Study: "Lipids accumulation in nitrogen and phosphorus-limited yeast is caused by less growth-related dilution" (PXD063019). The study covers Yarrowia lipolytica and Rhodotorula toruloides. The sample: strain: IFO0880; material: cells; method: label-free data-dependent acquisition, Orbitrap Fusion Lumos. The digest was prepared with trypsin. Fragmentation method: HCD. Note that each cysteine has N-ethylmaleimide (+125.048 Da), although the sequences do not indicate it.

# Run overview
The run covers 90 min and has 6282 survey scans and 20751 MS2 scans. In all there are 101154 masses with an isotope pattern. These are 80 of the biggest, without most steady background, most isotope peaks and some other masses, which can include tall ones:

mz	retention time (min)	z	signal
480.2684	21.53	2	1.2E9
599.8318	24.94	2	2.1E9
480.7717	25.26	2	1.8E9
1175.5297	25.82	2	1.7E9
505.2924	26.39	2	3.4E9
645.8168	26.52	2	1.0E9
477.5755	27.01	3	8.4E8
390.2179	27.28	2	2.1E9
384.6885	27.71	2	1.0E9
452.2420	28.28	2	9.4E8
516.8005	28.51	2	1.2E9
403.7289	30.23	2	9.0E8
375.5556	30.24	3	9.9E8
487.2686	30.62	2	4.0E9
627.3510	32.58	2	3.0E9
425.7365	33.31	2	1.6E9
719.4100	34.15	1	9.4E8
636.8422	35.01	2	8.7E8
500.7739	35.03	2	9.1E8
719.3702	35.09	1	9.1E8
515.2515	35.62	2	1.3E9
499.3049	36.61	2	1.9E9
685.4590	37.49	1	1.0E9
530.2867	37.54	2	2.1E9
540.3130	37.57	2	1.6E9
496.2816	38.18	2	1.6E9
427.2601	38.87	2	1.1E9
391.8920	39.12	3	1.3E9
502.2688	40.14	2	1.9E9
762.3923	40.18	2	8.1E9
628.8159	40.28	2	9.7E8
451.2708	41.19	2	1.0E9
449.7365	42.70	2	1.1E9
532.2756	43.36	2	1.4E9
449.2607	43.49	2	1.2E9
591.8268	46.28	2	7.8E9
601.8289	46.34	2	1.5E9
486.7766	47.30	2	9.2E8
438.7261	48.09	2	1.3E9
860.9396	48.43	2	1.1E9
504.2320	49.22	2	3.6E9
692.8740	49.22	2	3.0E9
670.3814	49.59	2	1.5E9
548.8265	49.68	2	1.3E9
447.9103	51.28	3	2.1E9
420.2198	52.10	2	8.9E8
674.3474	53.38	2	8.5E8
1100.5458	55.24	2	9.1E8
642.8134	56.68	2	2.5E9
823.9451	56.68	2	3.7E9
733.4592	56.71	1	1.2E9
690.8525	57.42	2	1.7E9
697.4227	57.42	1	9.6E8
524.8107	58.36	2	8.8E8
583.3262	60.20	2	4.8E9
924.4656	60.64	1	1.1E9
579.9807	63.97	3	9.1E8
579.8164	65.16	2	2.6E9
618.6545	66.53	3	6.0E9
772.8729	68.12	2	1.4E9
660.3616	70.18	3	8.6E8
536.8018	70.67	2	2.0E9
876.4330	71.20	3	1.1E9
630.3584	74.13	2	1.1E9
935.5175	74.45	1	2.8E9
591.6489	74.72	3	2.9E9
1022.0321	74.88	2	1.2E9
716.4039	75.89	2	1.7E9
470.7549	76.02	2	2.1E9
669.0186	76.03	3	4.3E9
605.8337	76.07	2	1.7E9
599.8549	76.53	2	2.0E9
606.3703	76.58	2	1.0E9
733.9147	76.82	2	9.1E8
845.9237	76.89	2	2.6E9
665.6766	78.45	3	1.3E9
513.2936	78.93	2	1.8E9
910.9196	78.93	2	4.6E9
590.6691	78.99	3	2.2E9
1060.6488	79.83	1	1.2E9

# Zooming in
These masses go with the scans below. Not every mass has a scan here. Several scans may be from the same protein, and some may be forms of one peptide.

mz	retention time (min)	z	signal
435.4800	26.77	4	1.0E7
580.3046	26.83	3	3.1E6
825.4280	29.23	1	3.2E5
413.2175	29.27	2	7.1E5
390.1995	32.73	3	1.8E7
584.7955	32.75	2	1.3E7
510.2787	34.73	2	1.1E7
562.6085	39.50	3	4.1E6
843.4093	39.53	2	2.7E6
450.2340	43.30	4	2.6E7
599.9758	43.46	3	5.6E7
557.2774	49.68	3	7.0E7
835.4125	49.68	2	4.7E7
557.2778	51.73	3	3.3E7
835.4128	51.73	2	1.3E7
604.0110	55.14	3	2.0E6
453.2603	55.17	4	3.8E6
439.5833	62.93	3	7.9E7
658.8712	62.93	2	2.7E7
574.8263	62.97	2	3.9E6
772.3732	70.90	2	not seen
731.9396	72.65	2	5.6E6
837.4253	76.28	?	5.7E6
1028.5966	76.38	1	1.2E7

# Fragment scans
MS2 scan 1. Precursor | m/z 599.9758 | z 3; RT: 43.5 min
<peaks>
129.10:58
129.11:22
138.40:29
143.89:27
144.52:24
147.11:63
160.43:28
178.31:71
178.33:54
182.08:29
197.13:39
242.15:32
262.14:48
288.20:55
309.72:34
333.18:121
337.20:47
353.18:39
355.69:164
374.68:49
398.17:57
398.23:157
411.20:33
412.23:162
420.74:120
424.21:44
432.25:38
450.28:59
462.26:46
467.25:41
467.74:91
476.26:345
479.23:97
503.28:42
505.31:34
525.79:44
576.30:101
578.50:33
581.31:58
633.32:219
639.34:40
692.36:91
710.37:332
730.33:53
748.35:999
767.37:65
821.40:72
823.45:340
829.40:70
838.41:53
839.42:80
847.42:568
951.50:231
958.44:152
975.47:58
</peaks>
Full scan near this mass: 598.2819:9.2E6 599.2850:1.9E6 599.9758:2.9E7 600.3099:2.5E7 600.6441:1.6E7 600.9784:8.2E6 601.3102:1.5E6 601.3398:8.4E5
Fragment ions: 147.11 [y1]; 262.14 [y2]; 333.18 [y3]; 432.25 [y4]; 576.30 [y6]; 633.32 [y7]; 748.35 [y8]; 374.68 [y8++]; 847.42 [y9]; 424.21 [y9++]; 975.47 [y10]; 337.20 [b3]; 450.28 [b4]; 710.37 [b6]; 355.69 [b6++]; 823.45 [b7]; 412.23 [b7++]; 951.50 [b8]; 476.26 [b8++]; 525.79 [b9++]; 129.10 [y1-H2O]; 730.33 [y8-H2O]; 829.40 [y9-H2O]; 958.44 [y10-NH3]; 479.23 [y10-H2O++]; 692.36 [b6-H2O]; 467.25 [b8-H2O++]; 467.74 [b8-NH3++]; 242.15 [internal IQ]
Best candidate: KAHLMEIQVN[Deamidated]GGSVADK (very high)
Protein: BY PROTMAP: gi|342319576|gb|EGU11523.1| 60S ribosomal protein L3 [Rhodotorula glutinis ATCC 204091] (FGENESH: predicted gene_6.36, A0A0K3CE84)

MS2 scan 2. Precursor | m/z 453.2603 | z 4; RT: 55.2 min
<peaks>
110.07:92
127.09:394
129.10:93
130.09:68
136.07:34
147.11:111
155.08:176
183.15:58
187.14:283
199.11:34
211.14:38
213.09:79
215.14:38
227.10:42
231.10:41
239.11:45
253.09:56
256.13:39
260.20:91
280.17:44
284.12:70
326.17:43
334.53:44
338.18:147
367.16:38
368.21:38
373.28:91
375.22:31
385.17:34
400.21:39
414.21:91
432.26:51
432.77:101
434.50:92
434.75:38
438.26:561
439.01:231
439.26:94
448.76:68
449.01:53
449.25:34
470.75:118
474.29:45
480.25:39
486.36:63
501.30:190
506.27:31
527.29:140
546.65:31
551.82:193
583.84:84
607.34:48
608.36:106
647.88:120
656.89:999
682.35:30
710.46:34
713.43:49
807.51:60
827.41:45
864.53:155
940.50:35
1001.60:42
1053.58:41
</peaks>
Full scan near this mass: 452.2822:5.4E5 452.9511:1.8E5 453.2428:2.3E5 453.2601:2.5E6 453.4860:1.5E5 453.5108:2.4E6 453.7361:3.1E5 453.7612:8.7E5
Fragment ions: 147.11 [y1]; 260.20 [y2]; 373.28 [y3]; 187.14 [y3++]; 486.36 [y4]; 710.46 [y6]; 807.51 [y7]; 864.53 [y8]; 432.77 [y8++]; 1001.60 [y9]; 501.30 [y9++]; 334.53 [y9+++]; 551.82 [y10++]; 368.21 [y10+++]; 608.36 [y11++]; 656.89 [y12++]; 438.26 [y12+++]; 713.43 [y13++]; 439.01 [y16++++]; 155.08 [b2]; 284.12 [b3]; 385.17 [b4]; 129.10 [y1-H2O]; 130.09 [y1-NH3]; 647.88 [y12-H2O++]; 367.16 [b4-H2O]; 480.25 [b5-H2O]; 127.09 [a2]; 256.13 [a3]; 448.76 [parent-H2O++++]; 449.01 [parent-NH3++++]; 183.15 [internal IP-CO]; 199.11 [internal PE-CO]; 211.14 [internal IP]; 213.09 [internal ET-H2O]; 215.14 [internal TI]; 227.10 [internal PE]; 231.10 [internal ET]; 239.11 [internal TH]; 338.18 [internal SHI]; 449.25 [internal PLTH]; 506.27 [internal PLTHG]; 110.07 [Imm-H]; 439.26 [y16++++ iso1]
Best candidate: GPETIPLTHGPSHILLK (very high)
Protein: PB1 domain-containing protein (AAT19DRAFT_8772, A0A2T0AI84)

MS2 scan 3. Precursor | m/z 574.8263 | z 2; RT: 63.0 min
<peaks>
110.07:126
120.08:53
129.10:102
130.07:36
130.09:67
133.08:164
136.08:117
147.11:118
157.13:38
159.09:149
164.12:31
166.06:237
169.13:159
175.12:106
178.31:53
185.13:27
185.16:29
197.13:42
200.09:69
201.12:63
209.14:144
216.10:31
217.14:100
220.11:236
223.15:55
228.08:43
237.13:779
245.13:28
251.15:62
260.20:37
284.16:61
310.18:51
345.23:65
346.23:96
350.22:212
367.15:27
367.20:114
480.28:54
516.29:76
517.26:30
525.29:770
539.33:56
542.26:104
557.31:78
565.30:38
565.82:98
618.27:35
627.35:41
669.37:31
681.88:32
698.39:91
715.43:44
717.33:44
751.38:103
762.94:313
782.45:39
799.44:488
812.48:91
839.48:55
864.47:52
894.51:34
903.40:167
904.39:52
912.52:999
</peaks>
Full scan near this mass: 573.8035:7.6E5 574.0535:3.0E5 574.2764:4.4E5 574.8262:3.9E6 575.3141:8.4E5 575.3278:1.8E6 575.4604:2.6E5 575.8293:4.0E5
Fragment ions: 147.11 [y1]; 310.18 [y2]; 367.20 [y3]; 480.28 [y4]; 627.35 [y5]; 698.39 [y6]; 799.44 [y7]; 912.52 [y8]; 525.29 [y9++]; 237.13 [b2]; 350.22 [b3]; 669.37 [b6]; 782.45 [b7]; 839.48 [b8]; 129.10 [y1-H2O]; 130.09 [y1-NH3]; 894.51 [y8-H2O]; 516.29 [y9-H2O++]; 209.14 [a2]; 565.82 [parent-H2O++]; 223.15 [internal HL-CO]; 251.15 [internal HL]; 110.07 [Imm-H]; 120.08 [Imm-F]; 136.08 [Imm-Y]
Best candidate: VHLTAFLGYK (very high)
Protein: BY PROTMAP: gi|342319576|gb|EGU11523.1| 60S ribosomal protein L3 [Rhodotorula glutinis ATCC 204091] (FGENESH: predicted gene_6.36, A0A0K3CE84)

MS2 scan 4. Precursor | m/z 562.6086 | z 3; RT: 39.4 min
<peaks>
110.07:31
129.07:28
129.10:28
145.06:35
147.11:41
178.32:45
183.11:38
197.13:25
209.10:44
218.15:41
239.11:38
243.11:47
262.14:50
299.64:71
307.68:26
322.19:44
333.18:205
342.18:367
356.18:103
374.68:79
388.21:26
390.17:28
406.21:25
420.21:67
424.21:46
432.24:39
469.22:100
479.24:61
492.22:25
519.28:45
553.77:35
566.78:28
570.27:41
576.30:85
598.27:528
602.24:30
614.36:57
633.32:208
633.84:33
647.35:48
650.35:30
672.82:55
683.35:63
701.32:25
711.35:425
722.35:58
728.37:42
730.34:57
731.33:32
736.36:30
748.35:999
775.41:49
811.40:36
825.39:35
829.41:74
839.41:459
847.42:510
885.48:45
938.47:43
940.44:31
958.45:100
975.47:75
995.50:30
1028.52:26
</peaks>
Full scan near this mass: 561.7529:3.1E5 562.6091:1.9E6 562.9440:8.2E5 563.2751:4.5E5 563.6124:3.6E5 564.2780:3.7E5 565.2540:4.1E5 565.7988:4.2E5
Against scan 1, this peptide measures about 112.10 Da lighter. The peaks in common include scan 1's y4, y6, y7, y8, y8++, y9, y9++ and y10. Moved by the same mass, divided by the ion's charge: scan 1's b6 to 598.27 (b5 here), b6++ to 299.64 (b5++ here), b7 to 711.35 (b6 here), b7++ to 356.18 (b6++ here), b8 to 839.41 (b7 here).
Fragment ions: 147.11 [y1]; 262.14 [y2]; 333.18 [y3]; 432.24 [y4]; 519.28 [y5]; 576.30 [y6]; 633.32 [y7]; 748.35 [y8]; 374.68 [y8++]; 847.42 [y9]; 424.21 [y9++]; 975.47 [y10]; 209.10 [b2]; 322.19 [b3]; 469.22 [b4]; 598.27 [b5]; 299.64 [b5++]; 711.35 [b6]; 356.18 [b6++]; 839.41 [b7]; 420.21 [b7++]; 938.47 [b8]; 129.10 [y1-H2O]; 730.34 [y8-H2O]; 731.33 [y8-NH3]; 829.41 [y9-H2O]; 958.45 [y10-NH3]; 479.24 [y10-H2O++]; 647.35 [b6-CH4SO]; 775.41 [b7-CH4SO]; 570.27 [a5]; 683.35 [a6]; 145.06 [internal GS]; 390.17 [internal LM[Oxidation]E]; 110.07 [Imm-H]
Best candidate: AHLM[Oxidation]EIQVN[Deamidated]GGSVADK (very high)
Protein: BY PROTMAP: gi|342319576|gb|EGU11523.1| 60S ribosomal protein L3 [Rhodotorula glutinis ATCC 204091] (FGENESH: predicted gene_6.36, A0A0K3CE84)

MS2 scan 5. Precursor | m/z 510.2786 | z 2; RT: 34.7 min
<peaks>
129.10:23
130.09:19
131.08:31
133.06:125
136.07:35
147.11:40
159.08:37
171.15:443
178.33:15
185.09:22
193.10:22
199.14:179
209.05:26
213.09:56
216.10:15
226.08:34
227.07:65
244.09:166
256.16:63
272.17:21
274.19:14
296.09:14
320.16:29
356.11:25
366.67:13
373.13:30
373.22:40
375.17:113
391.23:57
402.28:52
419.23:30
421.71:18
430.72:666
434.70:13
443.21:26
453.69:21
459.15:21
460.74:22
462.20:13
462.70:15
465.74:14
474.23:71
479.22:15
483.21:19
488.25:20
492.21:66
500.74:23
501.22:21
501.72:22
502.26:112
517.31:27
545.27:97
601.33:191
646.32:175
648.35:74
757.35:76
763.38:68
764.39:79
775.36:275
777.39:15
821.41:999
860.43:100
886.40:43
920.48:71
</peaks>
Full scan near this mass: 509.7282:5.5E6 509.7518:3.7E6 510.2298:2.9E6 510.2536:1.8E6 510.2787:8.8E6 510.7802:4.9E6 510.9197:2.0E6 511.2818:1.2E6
Fragment ions: 272.17 [y2]; 373.22 [y3]; 502.26 [y4]; 601.33 [y5]; 764.39 [y6]; 821.41 [y7]; 920.48 [y8]; 460.74 [y8++]; 199.14 [b2]; 256.16 [b3]; 419.23 [b4]; 171.15 [a2]; 391.23 [a4]; 320.16 [internal VGY]; 136.07 [Imm-Y]
Best candidate: VVGYVETPR (very high)
Protein: BY PROTMAP: gi|342319576|gb|EGU11523.1| 60S ribosomal protein L3 [Rhodotorula glutinis ATCC 204091] (FGENESH: predicted gene_6.36, A0A0K3CE84)

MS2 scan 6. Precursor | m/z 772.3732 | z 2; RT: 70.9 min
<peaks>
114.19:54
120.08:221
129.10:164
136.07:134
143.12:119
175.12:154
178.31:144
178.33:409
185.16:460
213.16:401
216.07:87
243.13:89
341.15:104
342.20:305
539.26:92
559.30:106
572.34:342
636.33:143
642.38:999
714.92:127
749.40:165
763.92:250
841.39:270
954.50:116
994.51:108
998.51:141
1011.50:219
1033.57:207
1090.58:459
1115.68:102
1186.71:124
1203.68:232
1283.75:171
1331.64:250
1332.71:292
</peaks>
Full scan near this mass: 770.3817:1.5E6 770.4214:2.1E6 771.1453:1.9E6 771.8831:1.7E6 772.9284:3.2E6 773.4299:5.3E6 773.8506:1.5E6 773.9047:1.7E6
Fragment ions: none
Best candidate: no confident match

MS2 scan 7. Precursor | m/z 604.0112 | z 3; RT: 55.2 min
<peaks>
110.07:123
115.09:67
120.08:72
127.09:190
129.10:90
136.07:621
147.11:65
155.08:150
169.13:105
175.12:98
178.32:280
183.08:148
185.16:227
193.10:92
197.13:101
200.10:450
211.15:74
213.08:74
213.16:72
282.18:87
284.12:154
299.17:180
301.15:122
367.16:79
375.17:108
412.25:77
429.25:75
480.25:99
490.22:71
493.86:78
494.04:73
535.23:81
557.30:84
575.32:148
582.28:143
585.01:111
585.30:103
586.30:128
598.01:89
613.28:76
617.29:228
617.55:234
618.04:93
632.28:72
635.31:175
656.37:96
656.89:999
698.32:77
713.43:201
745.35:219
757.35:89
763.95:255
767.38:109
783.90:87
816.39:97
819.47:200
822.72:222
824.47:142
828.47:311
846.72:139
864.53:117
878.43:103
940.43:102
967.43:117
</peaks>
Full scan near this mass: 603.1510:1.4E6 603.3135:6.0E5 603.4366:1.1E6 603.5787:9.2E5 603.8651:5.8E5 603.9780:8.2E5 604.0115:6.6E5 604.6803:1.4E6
The same neutral mass as scan 2, at another charge and at about the same time. Shared peaks include that scan's b2, b3, y1, y8, y12++ and y13++.
Fragment ions: 147.11 [y1]; 864.53 [y8]; 656.89 [y12++]; 713.43 [y13++]; 763.95 [y14++]; 828.47 [y15++]; 585.01 [y16+++]; 155.08 [b2]; 284.12 [b3]; 129.10 [y1-H2O]; 819.47 [y15-H2O++]; 367.16 [b4-H2O]; 480.25 [b5-H2O]; 585.30 [b12-H2O++]; 127.09 [a2]; 598.01 [parent-H2O+++]; 110.07 [Imm-H]
Best candidate: GPETIPLTHGPSHILLK (high)
Protein: PB1 domain-containing protein (AAT19DRAFT_8772, A0A2T0AI84)

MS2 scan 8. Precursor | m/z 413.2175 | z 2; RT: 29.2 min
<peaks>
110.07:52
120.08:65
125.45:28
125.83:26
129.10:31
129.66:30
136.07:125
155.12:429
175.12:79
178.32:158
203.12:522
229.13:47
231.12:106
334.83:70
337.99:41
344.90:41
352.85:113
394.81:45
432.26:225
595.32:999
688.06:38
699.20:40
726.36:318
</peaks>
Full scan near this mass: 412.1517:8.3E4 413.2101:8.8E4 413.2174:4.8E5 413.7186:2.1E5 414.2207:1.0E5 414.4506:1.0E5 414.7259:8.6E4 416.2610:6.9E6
Fragment ions: 175.12 [y1]; 432.26 [y4]; 595.32 [y5]; 726.36 [y6]; 231.12 [b2]; 229.13 [y2-NH3]; 203.12 [a2]; 136.07 [Imm-Y]
Best candidate: VMYSVAR (very high)
Protein: BY PROTMAP: gi|342319576|gb|EGU11523.1| 60S ribosomal protein L3 [Rhodotorula glutinis ATCC 204091] (FGENESH: predicted gene_6.36, A0A0K3CE84)

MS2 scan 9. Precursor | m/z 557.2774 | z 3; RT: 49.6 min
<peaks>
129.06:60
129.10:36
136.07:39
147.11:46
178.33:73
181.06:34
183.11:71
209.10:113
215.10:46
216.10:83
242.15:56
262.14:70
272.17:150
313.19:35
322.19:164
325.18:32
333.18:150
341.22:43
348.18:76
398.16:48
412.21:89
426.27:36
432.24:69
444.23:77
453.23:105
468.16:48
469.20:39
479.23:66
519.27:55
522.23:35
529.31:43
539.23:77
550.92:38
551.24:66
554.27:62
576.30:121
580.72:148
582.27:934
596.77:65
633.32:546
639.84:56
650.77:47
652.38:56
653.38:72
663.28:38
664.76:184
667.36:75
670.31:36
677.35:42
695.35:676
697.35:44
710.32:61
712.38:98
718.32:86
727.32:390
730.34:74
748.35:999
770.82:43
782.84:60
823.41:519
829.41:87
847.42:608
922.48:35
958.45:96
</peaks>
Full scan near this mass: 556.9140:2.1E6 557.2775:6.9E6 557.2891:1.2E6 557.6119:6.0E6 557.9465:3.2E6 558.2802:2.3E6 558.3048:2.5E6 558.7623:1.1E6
Compared with scan 4, this peptide measures about 15.99 Da lighter. Recurring here: scan 4's y2, y3, y4, y5, y6, y7, y8 and y9. Moved by the same mass, divided by the ion's charge: that scan's b4 to 453.23, b5 to 582.27, b6 to 695.35, b6++ to 348.18, b7 to 823.41.
Fragment ions: 147.11 [y1]; 262.14 [y2]; 333.18 [y3]; 432.24 [y4]; 519.27 [y5]; 576.30 [y6]; 633.32 [y7]; 748.35 [y8]; 847.42 [y9]; 209.10 [b2]; 322.19 [b3]; 453.23 [b4]; 582.27 [b5]; 695.35 [b6]; 348.18 [b6++]; 823.41 [b7]; 412.21 [b7++]; 922.48 [b8]; 129.10 [y1-H2O]; 730.34 [y8-H2O]; 829.41 [y9-H2O]; 958.45 [y10-NH3]; 479.23 [y10-H2O++]; 677.35 [b6-H2O]; 554.27 [a5]; 667.36 [a6]; 215.10 [internal VN[Deamidated]]; 242.15 [internal IQ]; 341.22 [internal IQV]
Best candidate: AHLMEIQVN[Deamidated]GGSVADK (very high)
Protein: BY PROTMAP: gi|342319576|gb|EGU11523.1| 60S ribosomal protein L3 [Rhodotorula glutinis ATCC 204091] (FGENESH: predicted gene_6.36, A0A0K3CE84)

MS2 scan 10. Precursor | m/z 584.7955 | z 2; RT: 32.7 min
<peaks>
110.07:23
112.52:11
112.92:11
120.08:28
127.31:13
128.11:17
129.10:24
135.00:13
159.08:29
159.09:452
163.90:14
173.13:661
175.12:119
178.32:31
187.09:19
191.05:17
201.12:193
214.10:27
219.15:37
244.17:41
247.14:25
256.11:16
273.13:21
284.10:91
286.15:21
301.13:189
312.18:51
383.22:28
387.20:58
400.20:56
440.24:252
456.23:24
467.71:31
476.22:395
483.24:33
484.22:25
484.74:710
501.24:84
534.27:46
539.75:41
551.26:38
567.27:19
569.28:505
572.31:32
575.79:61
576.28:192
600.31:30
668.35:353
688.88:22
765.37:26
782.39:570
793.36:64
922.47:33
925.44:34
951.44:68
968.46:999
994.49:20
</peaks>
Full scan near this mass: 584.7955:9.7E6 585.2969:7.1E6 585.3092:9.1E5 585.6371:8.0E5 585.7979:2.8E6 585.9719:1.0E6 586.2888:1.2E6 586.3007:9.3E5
Fragment ions: 175.12 [y1]; 312.18 [y2]; 383.22 [y3]; 440.24 [y4]; 569.28 [y5]; 668.35 [y6]; 782.39 [y7]; 968.46 [y8]; 484.74 [y8++]; 534.27 [y9++]; 201.12 [b2]; 387.20 [b3]; 501.24 [b4]; 600.31 [b5]; 551.26 [y5-H2O]; 765.37 [y7-NH3]; 951.44 [y8-NH3]; 476.22 [y8-NH3++]; 483.24 [b4-H2O]; 484.22 [b4-NH3]; 173.13 [a2]; 572.31 [a5]; 575.79 [parent-H2O++]; 576.28 [parent-NH3++]; 273.13 [internal WN-CO]; 286.15 [internal VW]; 301.13 [internal WN]; 400.20 [internal VWN]; 110.07 [Imm-H]; 159.09 [Imm-W]
Best candidate: TVWNVEGAHR (very high)
Protein: DDB1- and CUL4-associated factor 13 (FGENESH: predicted gene_6.358, A0A0K3CGC4)

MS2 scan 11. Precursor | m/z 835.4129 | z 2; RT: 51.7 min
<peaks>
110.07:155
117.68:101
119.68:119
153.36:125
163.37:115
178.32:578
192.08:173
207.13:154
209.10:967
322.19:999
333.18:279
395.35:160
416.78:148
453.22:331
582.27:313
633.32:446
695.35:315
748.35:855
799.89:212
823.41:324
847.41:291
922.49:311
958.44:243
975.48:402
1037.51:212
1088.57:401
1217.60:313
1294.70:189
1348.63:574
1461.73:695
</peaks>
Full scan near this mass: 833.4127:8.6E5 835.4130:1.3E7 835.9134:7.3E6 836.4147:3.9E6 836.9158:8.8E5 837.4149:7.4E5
The same neutral mass as scan 9, in a different charge state, but 2 min later. Recurring here: that scan's b5, b6, b7, b8, y3, y7, y8 and y9.
Fragment ions: 333.18 [y3]; 633.32 [y7]; 748.35 [y8]; 847.41 [y9]; 975.48 [y10]; 1088.57 [y11]; 1217.60 [y12]; 1348.63 [y13]; 1461.73 [y14]; 799.89 [y15++]; 209.10 [b2]; 322.19 [b3]; 453.22 [b4]; 582.27 [b5]; 695.35 [b6]; 823.41 [b7]; 922.49 [b8]; 1037.51 [b9]; 958.44 [y10-NH3]; 110.07 [Imm-H]
Best candidate: AHLMEIQVN[Deamidated]GGSVADK (very high)
Protein: BY PROTMAP: gi|342319576|gb|EGU11523.1| 60S ribosomal protein L3 [Rhodotorula glutinis ATCC 204091] (FGENESH: predicted gene_6.36, A0A0K3CE84)

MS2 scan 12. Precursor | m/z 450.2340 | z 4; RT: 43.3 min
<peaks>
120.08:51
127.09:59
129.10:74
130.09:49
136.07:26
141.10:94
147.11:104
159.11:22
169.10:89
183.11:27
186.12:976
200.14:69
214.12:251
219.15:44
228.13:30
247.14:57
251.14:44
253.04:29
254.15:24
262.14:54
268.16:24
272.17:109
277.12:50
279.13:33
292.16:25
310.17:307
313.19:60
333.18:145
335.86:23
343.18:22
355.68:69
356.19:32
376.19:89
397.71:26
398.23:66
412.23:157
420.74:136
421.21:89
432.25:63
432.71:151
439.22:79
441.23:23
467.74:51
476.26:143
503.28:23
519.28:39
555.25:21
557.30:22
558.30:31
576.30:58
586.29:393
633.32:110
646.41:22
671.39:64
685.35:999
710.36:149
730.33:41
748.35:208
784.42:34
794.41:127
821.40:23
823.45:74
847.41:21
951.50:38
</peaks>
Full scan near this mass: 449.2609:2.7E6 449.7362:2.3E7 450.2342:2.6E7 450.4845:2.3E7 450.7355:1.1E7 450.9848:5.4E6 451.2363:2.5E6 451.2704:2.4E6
The same neutral mass as scan 1, at another charge and at about the same time. The peaks in common include that scan's y1, y2, y3, y4, y6, y7, y8 and y9.
Fragment ions: 147.11 [y1]; 262.14 [y2]; 333.18 [y3]; 432.25 [y4]; 519.28 [y5]; 576.30 [y6]; 633.32 [y7]; 748.35 [y8]; 847.41 [y9]; 200.14 [b2]; 710.36 [b6]; 355.68 [b6++]; 823.45 [b7]; 412.23 [b7++]; 951.50 [b8]; 476.26 [b8++]; 129.10 [y1-H2O]; 130.09 [y1-NH3]; 251.14 [y5-H2O++]; 730.33 [y8-H2O]; 183.11 [b2-NH3]; 467.74 [b8-NH3++]
Best candidate: KAHLMEIQVN[Deamidated]GGSVADK (very high)
Protein: BY PROTMAP: gi|342319576|gb|EGU11523.1| 60S ribosomal protein L3 [Rhodotorula glutinis ATCC 204091] (FGENESH: predicted gene_6.36, A0A0K3CE84)

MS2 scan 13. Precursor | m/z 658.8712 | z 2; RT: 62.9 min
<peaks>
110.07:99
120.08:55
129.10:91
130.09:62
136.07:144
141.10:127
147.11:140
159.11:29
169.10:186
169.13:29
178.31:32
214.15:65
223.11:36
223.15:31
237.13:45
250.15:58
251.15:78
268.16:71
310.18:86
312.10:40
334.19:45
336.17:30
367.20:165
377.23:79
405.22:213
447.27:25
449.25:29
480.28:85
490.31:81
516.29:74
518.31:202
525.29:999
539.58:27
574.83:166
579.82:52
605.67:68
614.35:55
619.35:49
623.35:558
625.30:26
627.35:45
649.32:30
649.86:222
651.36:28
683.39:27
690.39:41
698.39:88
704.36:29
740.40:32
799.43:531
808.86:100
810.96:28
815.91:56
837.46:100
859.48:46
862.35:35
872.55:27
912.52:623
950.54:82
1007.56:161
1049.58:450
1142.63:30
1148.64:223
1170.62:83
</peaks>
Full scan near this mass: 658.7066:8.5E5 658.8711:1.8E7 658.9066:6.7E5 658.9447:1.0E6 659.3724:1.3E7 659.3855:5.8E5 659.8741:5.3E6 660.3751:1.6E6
Against scan 3, this peptide measures about 168.09 Da heavier. Recurring here: that scan's y2, y3, y4, y5, y6, y7, y8 and y9++. Shifted by that mass: scan 3's b2 to 405.22 (b4 here), b3 to 518.31 (b5 here), b6 to 837.46 (b8 here), b7 to 950.54 (b9 here), b8 to 1007.56 (b10 here).
Fragment ions: 147.11 [y1]; 310.18 [y2]; 367.20 [y3]; 480.28 [y4]; 627.35 [y5]; 698.39 [y6]; 799.43 [y7]; 912.52 [y8]; 1049.58 [y9]; 525.29 [y9++]; 1148.64 [y10]; 574.83 [y10++]; 623.35 [y11++]; 169.10 [b2]; 268.16 [b3]; 405.22 [b4]; 518.31 [b5]; 619.35 [b6]; 690.39 [b7]; 837.46 [b8]; 950.54 [b9]; 1007.56 [b10]; 1170.62 [b11]; 129.10 [y1-H2O]; 130.09 [y1-NH3]; 516.29 [y9-H2O++]; 614.35 [y11-H2O++]; 250.15 [b3-H2O]; 141.10 [a2]; 377.23 [a4]; 490.31 [a5]; 1142.63 [a11]; 649.86 [parent-H2O++]; 223.15 [internal HL-CO]; 237.13 [internal VH]; 251.15 [internal HL]; 334.19 [internal PVH]; 447.27 [internal PVHL]; 110.07 [Imm-H]; 120.08 [Imm-F]; 136.07 [Imm-Y]
Best candidate: APVHLTAFLGYK (very high)
Protein: BY PROTMAP: gi|342319576|gb|EGU11523.1| 60S ribosomal protein L3 [Rhodotorula glutinis ATCC 204091] (FGENESH: predicted gene_6.36, A0A0K3CE84)

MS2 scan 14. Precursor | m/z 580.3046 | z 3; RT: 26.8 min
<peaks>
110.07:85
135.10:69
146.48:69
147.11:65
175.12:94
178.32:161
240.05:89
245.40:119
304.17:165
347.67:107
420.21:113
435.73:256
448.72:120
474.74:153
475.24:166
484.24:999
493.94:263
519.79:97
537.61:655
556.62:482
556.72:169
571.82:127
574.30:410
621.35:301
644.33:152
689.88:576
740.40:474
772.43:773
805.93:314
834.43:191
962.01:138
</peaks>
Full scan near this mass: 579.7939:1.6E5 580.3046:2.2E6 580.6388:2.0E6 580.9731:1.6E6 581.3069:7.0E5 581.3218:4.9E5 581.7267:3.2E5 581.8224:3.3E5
Fragment ions: 147.11 [y1]; 772.43 [y7]; 571.82 [y10++]; 621.35 [y11++]; 689.88 [y12++]; 740.40 [y13++]; 493.94 [y13+++]; 805.93 [y14++]; 834.43 [y15++]; 556.62 [y15+++]; 484.24 [b9++]; 475.24 [b9-H2O++]; 574.30 [parent-H2O+++]; 110.07 [Imm-H]
Best candidate: AGMTHVVRDLDRPGSK (very high)
Protein: BY PROTMAP: gi|342319576|gb|EGU11523.1| 60S ribosomal protein L3 [Rhodotorula glutinis ATCC 204091] (FGENESH: predicted gene_6.36, A0A0K3CE84)

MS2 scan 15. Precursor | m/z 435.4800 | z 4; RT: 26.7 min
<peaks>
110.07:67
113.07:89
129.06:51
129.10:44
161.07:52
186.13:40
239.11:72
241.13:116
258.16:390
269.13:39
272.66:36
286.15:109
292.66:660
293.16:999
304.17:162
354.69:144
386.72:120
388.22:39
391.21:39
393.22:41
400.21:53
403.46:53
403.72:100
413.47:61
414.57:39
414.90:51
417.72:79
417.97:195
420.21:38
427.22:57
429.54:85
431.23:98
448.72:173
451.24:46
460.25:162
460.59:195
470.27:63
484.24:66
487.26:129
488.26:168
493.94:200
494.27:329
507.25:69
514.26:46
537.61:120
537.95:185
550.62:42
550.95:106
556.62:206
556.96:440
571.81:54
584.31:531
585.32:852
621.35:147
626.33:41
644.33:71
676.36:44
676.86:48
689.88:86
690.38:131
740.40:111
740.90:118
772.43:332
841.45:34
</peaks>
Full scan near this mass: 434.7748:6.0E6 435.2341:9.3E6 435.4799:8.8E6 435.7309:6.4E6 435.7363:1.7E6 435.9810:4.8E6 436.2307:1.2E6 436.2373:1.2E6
The same neutral mass as scan 14, at another charge and at about the same time. Recurring here: that scan's b9++, y7, y10++, y11++, y12++, y13++, y13+++ and y15+++.
Fragment ions: 388.22 [y4]; 272.66 [y5++]; 772.43 [y7]; 386.72 [y7++]; 571.81 [y10++]; 621.35 [y11++]; 414.57 [y11+++]; 689.88 [y12++]; 460.25 [y12+++]; 740.40 [y13++]; 493.94 [y13+++]; 537.61 [y14+++]; 403.46 [y14++++]; 556.62 [y15+++]; 129.06 [b2]; 484.24 [b9++]; 451.24 [b12+++]; 129.10 [y1-H2O]; 417.72 [b8-H2O++]; 431.23 [parent-NH3++++]; 470.27 [internal VVRD]; 110.07 [Imm-H]; 403.72 [y14++++ iso1]; 414.90 [y11+++ iso1]; 460.59 [y12+++ iso1]; 494.27 [y13+++ iso1]; 537.95 [y14+++ iso1]; 690.38 [y12++ iso1]; 740.90 [y13++ iso1]
Best candidate: AGMTHVVRDLDRPGSK (very high)
Protein: BY PROTMAP: gi|342319576|gb|EGU11523.1| 60S ribosomal protein L3 [Rhodotorula glutinis ATCC 204091] (FGENESH: predicted gene_6.36, A0A0K3CE84)

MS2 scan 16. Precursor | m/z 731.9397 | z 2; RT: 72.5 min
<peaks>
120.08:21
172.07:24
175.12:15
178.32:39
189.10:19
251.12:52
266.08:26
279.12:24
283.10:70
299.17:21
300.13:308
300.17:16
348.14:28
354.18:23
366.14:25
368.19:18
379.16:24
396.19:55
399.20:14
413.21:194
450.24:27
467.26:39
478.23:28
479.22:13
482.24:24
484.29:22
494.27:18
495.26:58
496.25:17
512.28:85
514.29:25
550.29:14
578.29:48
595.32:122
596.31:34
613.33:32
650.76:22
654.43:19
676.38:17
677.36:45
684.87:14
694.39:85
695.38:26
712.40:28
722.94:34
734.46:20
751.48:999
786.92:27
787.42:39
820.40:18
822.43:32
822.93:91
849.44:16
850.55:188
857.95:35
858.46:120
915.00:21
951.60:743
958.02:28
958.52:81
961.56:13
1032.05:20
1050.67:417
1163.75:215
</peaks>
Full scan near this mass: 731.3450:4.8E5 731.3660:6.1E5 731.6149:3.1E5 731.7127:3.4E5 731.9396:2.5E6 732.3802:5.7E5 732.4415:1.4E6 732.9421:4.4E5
Fragment ions: 175.12 [y1]; 654.43 [y6]; 751.48 [y7]; 850.55 [y8]; 951.60 [y9]; 1050.67 [y10]; 1163.75 [y11]; 172.07 [b2]; 300.13 [b3]; 413.21 [b4]; 512.28 [b5]; 613.33 [b6]; 712.40 [b7]; 734.46 [y7-NH3]; 283.10 [b3-NH3]; 396.19 [b4-NH3]; 494.27 [b5-H2O]; 495.26 [b5-NH3]; 595.32 [b6-H2O]; 596.31 [b6-NH3]; 694.39 [b7-H2O]; 695.38 [b7-NH3]; 484.29 [a5]; 722.94 [parent-H2O++]; 299.17 [internal GQL]
Best candidate: NGQLVTVPPALVVR (very high)
Protein: BY PROTMAP: gi|342319344|gb|EGU11293.1| Exosome complex exonuclease rrp4 [Rhodotorula glutinis ATCC 204091] (FGENESH: predicted gene_1.242, A0A0K3CB64)

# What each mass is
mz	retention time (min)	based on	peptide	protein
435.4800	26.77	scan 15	AGMTHVVRDLDRPGSK	BY PROTMAP: gi|342319576|gb|EGU11523.1| 60S ribosomal protein L3 [Rhodotorula glutinis ATCC 204091] (A0A0K3CE84)
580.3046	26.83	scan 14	AGMTHVVRDLDRPGSK	BY PROTMAP: gi|342319576|gb|EGU11523.1| 60S ribosomal protein L3 [Rhodotorula glutinis ATCC 204091] (A0A0K3CE84)
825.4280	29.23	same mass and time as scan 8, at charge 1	VMYSVAR	BY PROTMAP: gi|342319576|gb|EGU11523.1| 60S ribosomal protein L3 [Rhodotorula glutinis ATCC 204091] (A0A0K3CE84)
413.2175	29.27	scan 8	VMYSVAR	BY PROTMAP: gi|342319576|gb|EGU11523.1| 60S ribosomal protein L3 [Rhodotorula glutinis ATCC 204091] (A0A0K3CE84)
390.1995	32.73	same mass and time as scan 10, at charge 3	TVWNVEGAHR	DDB1- and CUL4-associated factor 13 (A0A0K3CGC4)
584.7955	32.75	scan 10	TVWNVEGAHR	DDB1- and CUL4-associated factor 13 (A0A0K3CGC4)
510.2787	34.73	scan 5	VVGYVETPR	BY PROTMAP: gi|342319576|gb|EGU11523.1| 60S ribosomal protein L3 [Rhodotorula glutinis ATCC 204091] (A0A0K3CE84)
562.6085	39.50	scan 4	AHLM[Oxidation]EIQVN[Deamidated]GGSVADK	BY PROTMAP: gi|342319576|gb|EGU11523.1| 60S ribosomal protein L3 [Rhodotorula glutinis ATCC 204091] (A0A0K3CE84)
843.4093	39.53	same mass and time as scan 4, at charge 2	AHLM[Oxidation]EIQVN[Deamidated]GGSVADK	BY PROTMAP: gi|342319576|gb|EGU11523.1| 60S ribosomal protein L3 [Rhodotorula glutinis ATCC 204091] (A0A0K3CE84)
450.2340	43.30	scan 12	KAHLMEIQVN[Deamidated]GGSVADK	BY PROTMAP: gi|342319576|gb|EGU11523.1| 60S ribosomal protein L3 [Rhodotorula glutinis ATCC 204091] (A0A0K3CE84)
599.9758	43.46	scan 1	KAHLMEIQVN[Deamidated]GGSVADK	BY PROTMAP: gi|342319576|gb|EGU11523.1| 60S ribosomal protein L3 [Rhodotorula glutinis ATCC 204091] (A0A0K3CE84)
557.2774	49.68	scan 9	AHLMEIQVN[Deamidated]GGSVADK	BY PROTMAP: gi|342319576|gb|EGU11523.1| 60S ribosomal protein L3 [Rhodotorula glutinis ATCC 204091] (A0A0K3CE84)
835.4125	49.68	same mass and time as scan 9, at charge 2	AHLMEIQVN[Deamidated]GGSVADK	BY PROTMAP: gi|342319576|gb|EGU11523.1| 60S ribosomal protein L3 [Rhodotorula glutinis ATCC 204091] (A0A0K3CE84)
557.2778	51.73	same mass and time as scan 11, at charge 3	AHLMEIQVN[Deamidated]GGSVADK	BY PROTMAP: gi|342319576|gb|EGU11523.1| 60S ribosomal protein L3 [Rhodotorula glutinis ATCC 204091] (A0A0K3CE84)
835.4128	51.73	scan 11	AHLMEIQVN[Deamidated]GGSVADK	BY PROTMAP: gi|342319576|gb|EGU11523.1| 60S ribosomal protein L3 [Rhodotorula glutinis ATCC 204091] (A0A0K3CE84)
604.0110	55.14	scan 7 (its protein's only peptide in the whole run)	GPETIPLTHGPSHILLK	PB1 domain-containing protein (A0A2T0AI84) (rests on one peptide)
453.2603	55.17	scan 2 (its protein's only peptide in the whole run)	GPETIPLTHGPSHILLK	PB1 domain-containing protein (A0A2T0AI84) (rests on one peptide)
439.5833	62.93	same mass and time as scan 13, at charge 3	APVHLTAFLGYK	BY PROTMAP: gi|342319576|gb|EGU11523.1| 60S ribosomal protein L3 [Rhodotorula glutinis ATCC 204091] (A0A0K3CE84)
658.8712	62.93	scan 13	APVHLTAFLGYK	BY PROTMAP: gi|342319576|gb|EGU11523.1| 60S ribosomal protein L3 [Rhodotorula glutinis ATCC 204091] (A0A0K3CE84)
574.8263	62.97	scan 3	VHLTAFLGYK	BY PROTMAP: gi|342319576|gb|EGU11523.1| 60S ribosomal protein L3 [Rhodotorula glutinis ATCC 204091] (A0A0K3CE84)
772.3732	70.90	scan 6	unlabelled	-
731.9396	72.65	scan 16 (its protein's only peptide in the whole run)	NGQLVTVPPALVVR	BY PROTMAP: gi|342319344|gb|EGU11293.1| Exosome complex exonuclease rrp4 [Rhodotorula glutinis ATCC 204091] (A0A0K3CB64) (rests on one peptide)
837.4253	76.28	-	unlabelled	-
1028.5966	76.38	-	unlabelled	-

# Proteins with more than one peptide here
- Scans 1, 3, 4, 5, 8, 9, 11, 12, 13, 14 and 15: 7 peptides of BY PROTMAP: gi|342319576|gb|EGU11523.1| 60S ribosomal protein L3 [Rhodotorula glutinis ATCC 204091] (FGENESH: predicted gene_6.36, A0A0K3CE84). These scans cover residues 88-115, 138-146, 226-242 and 311-317 of its 439 residues.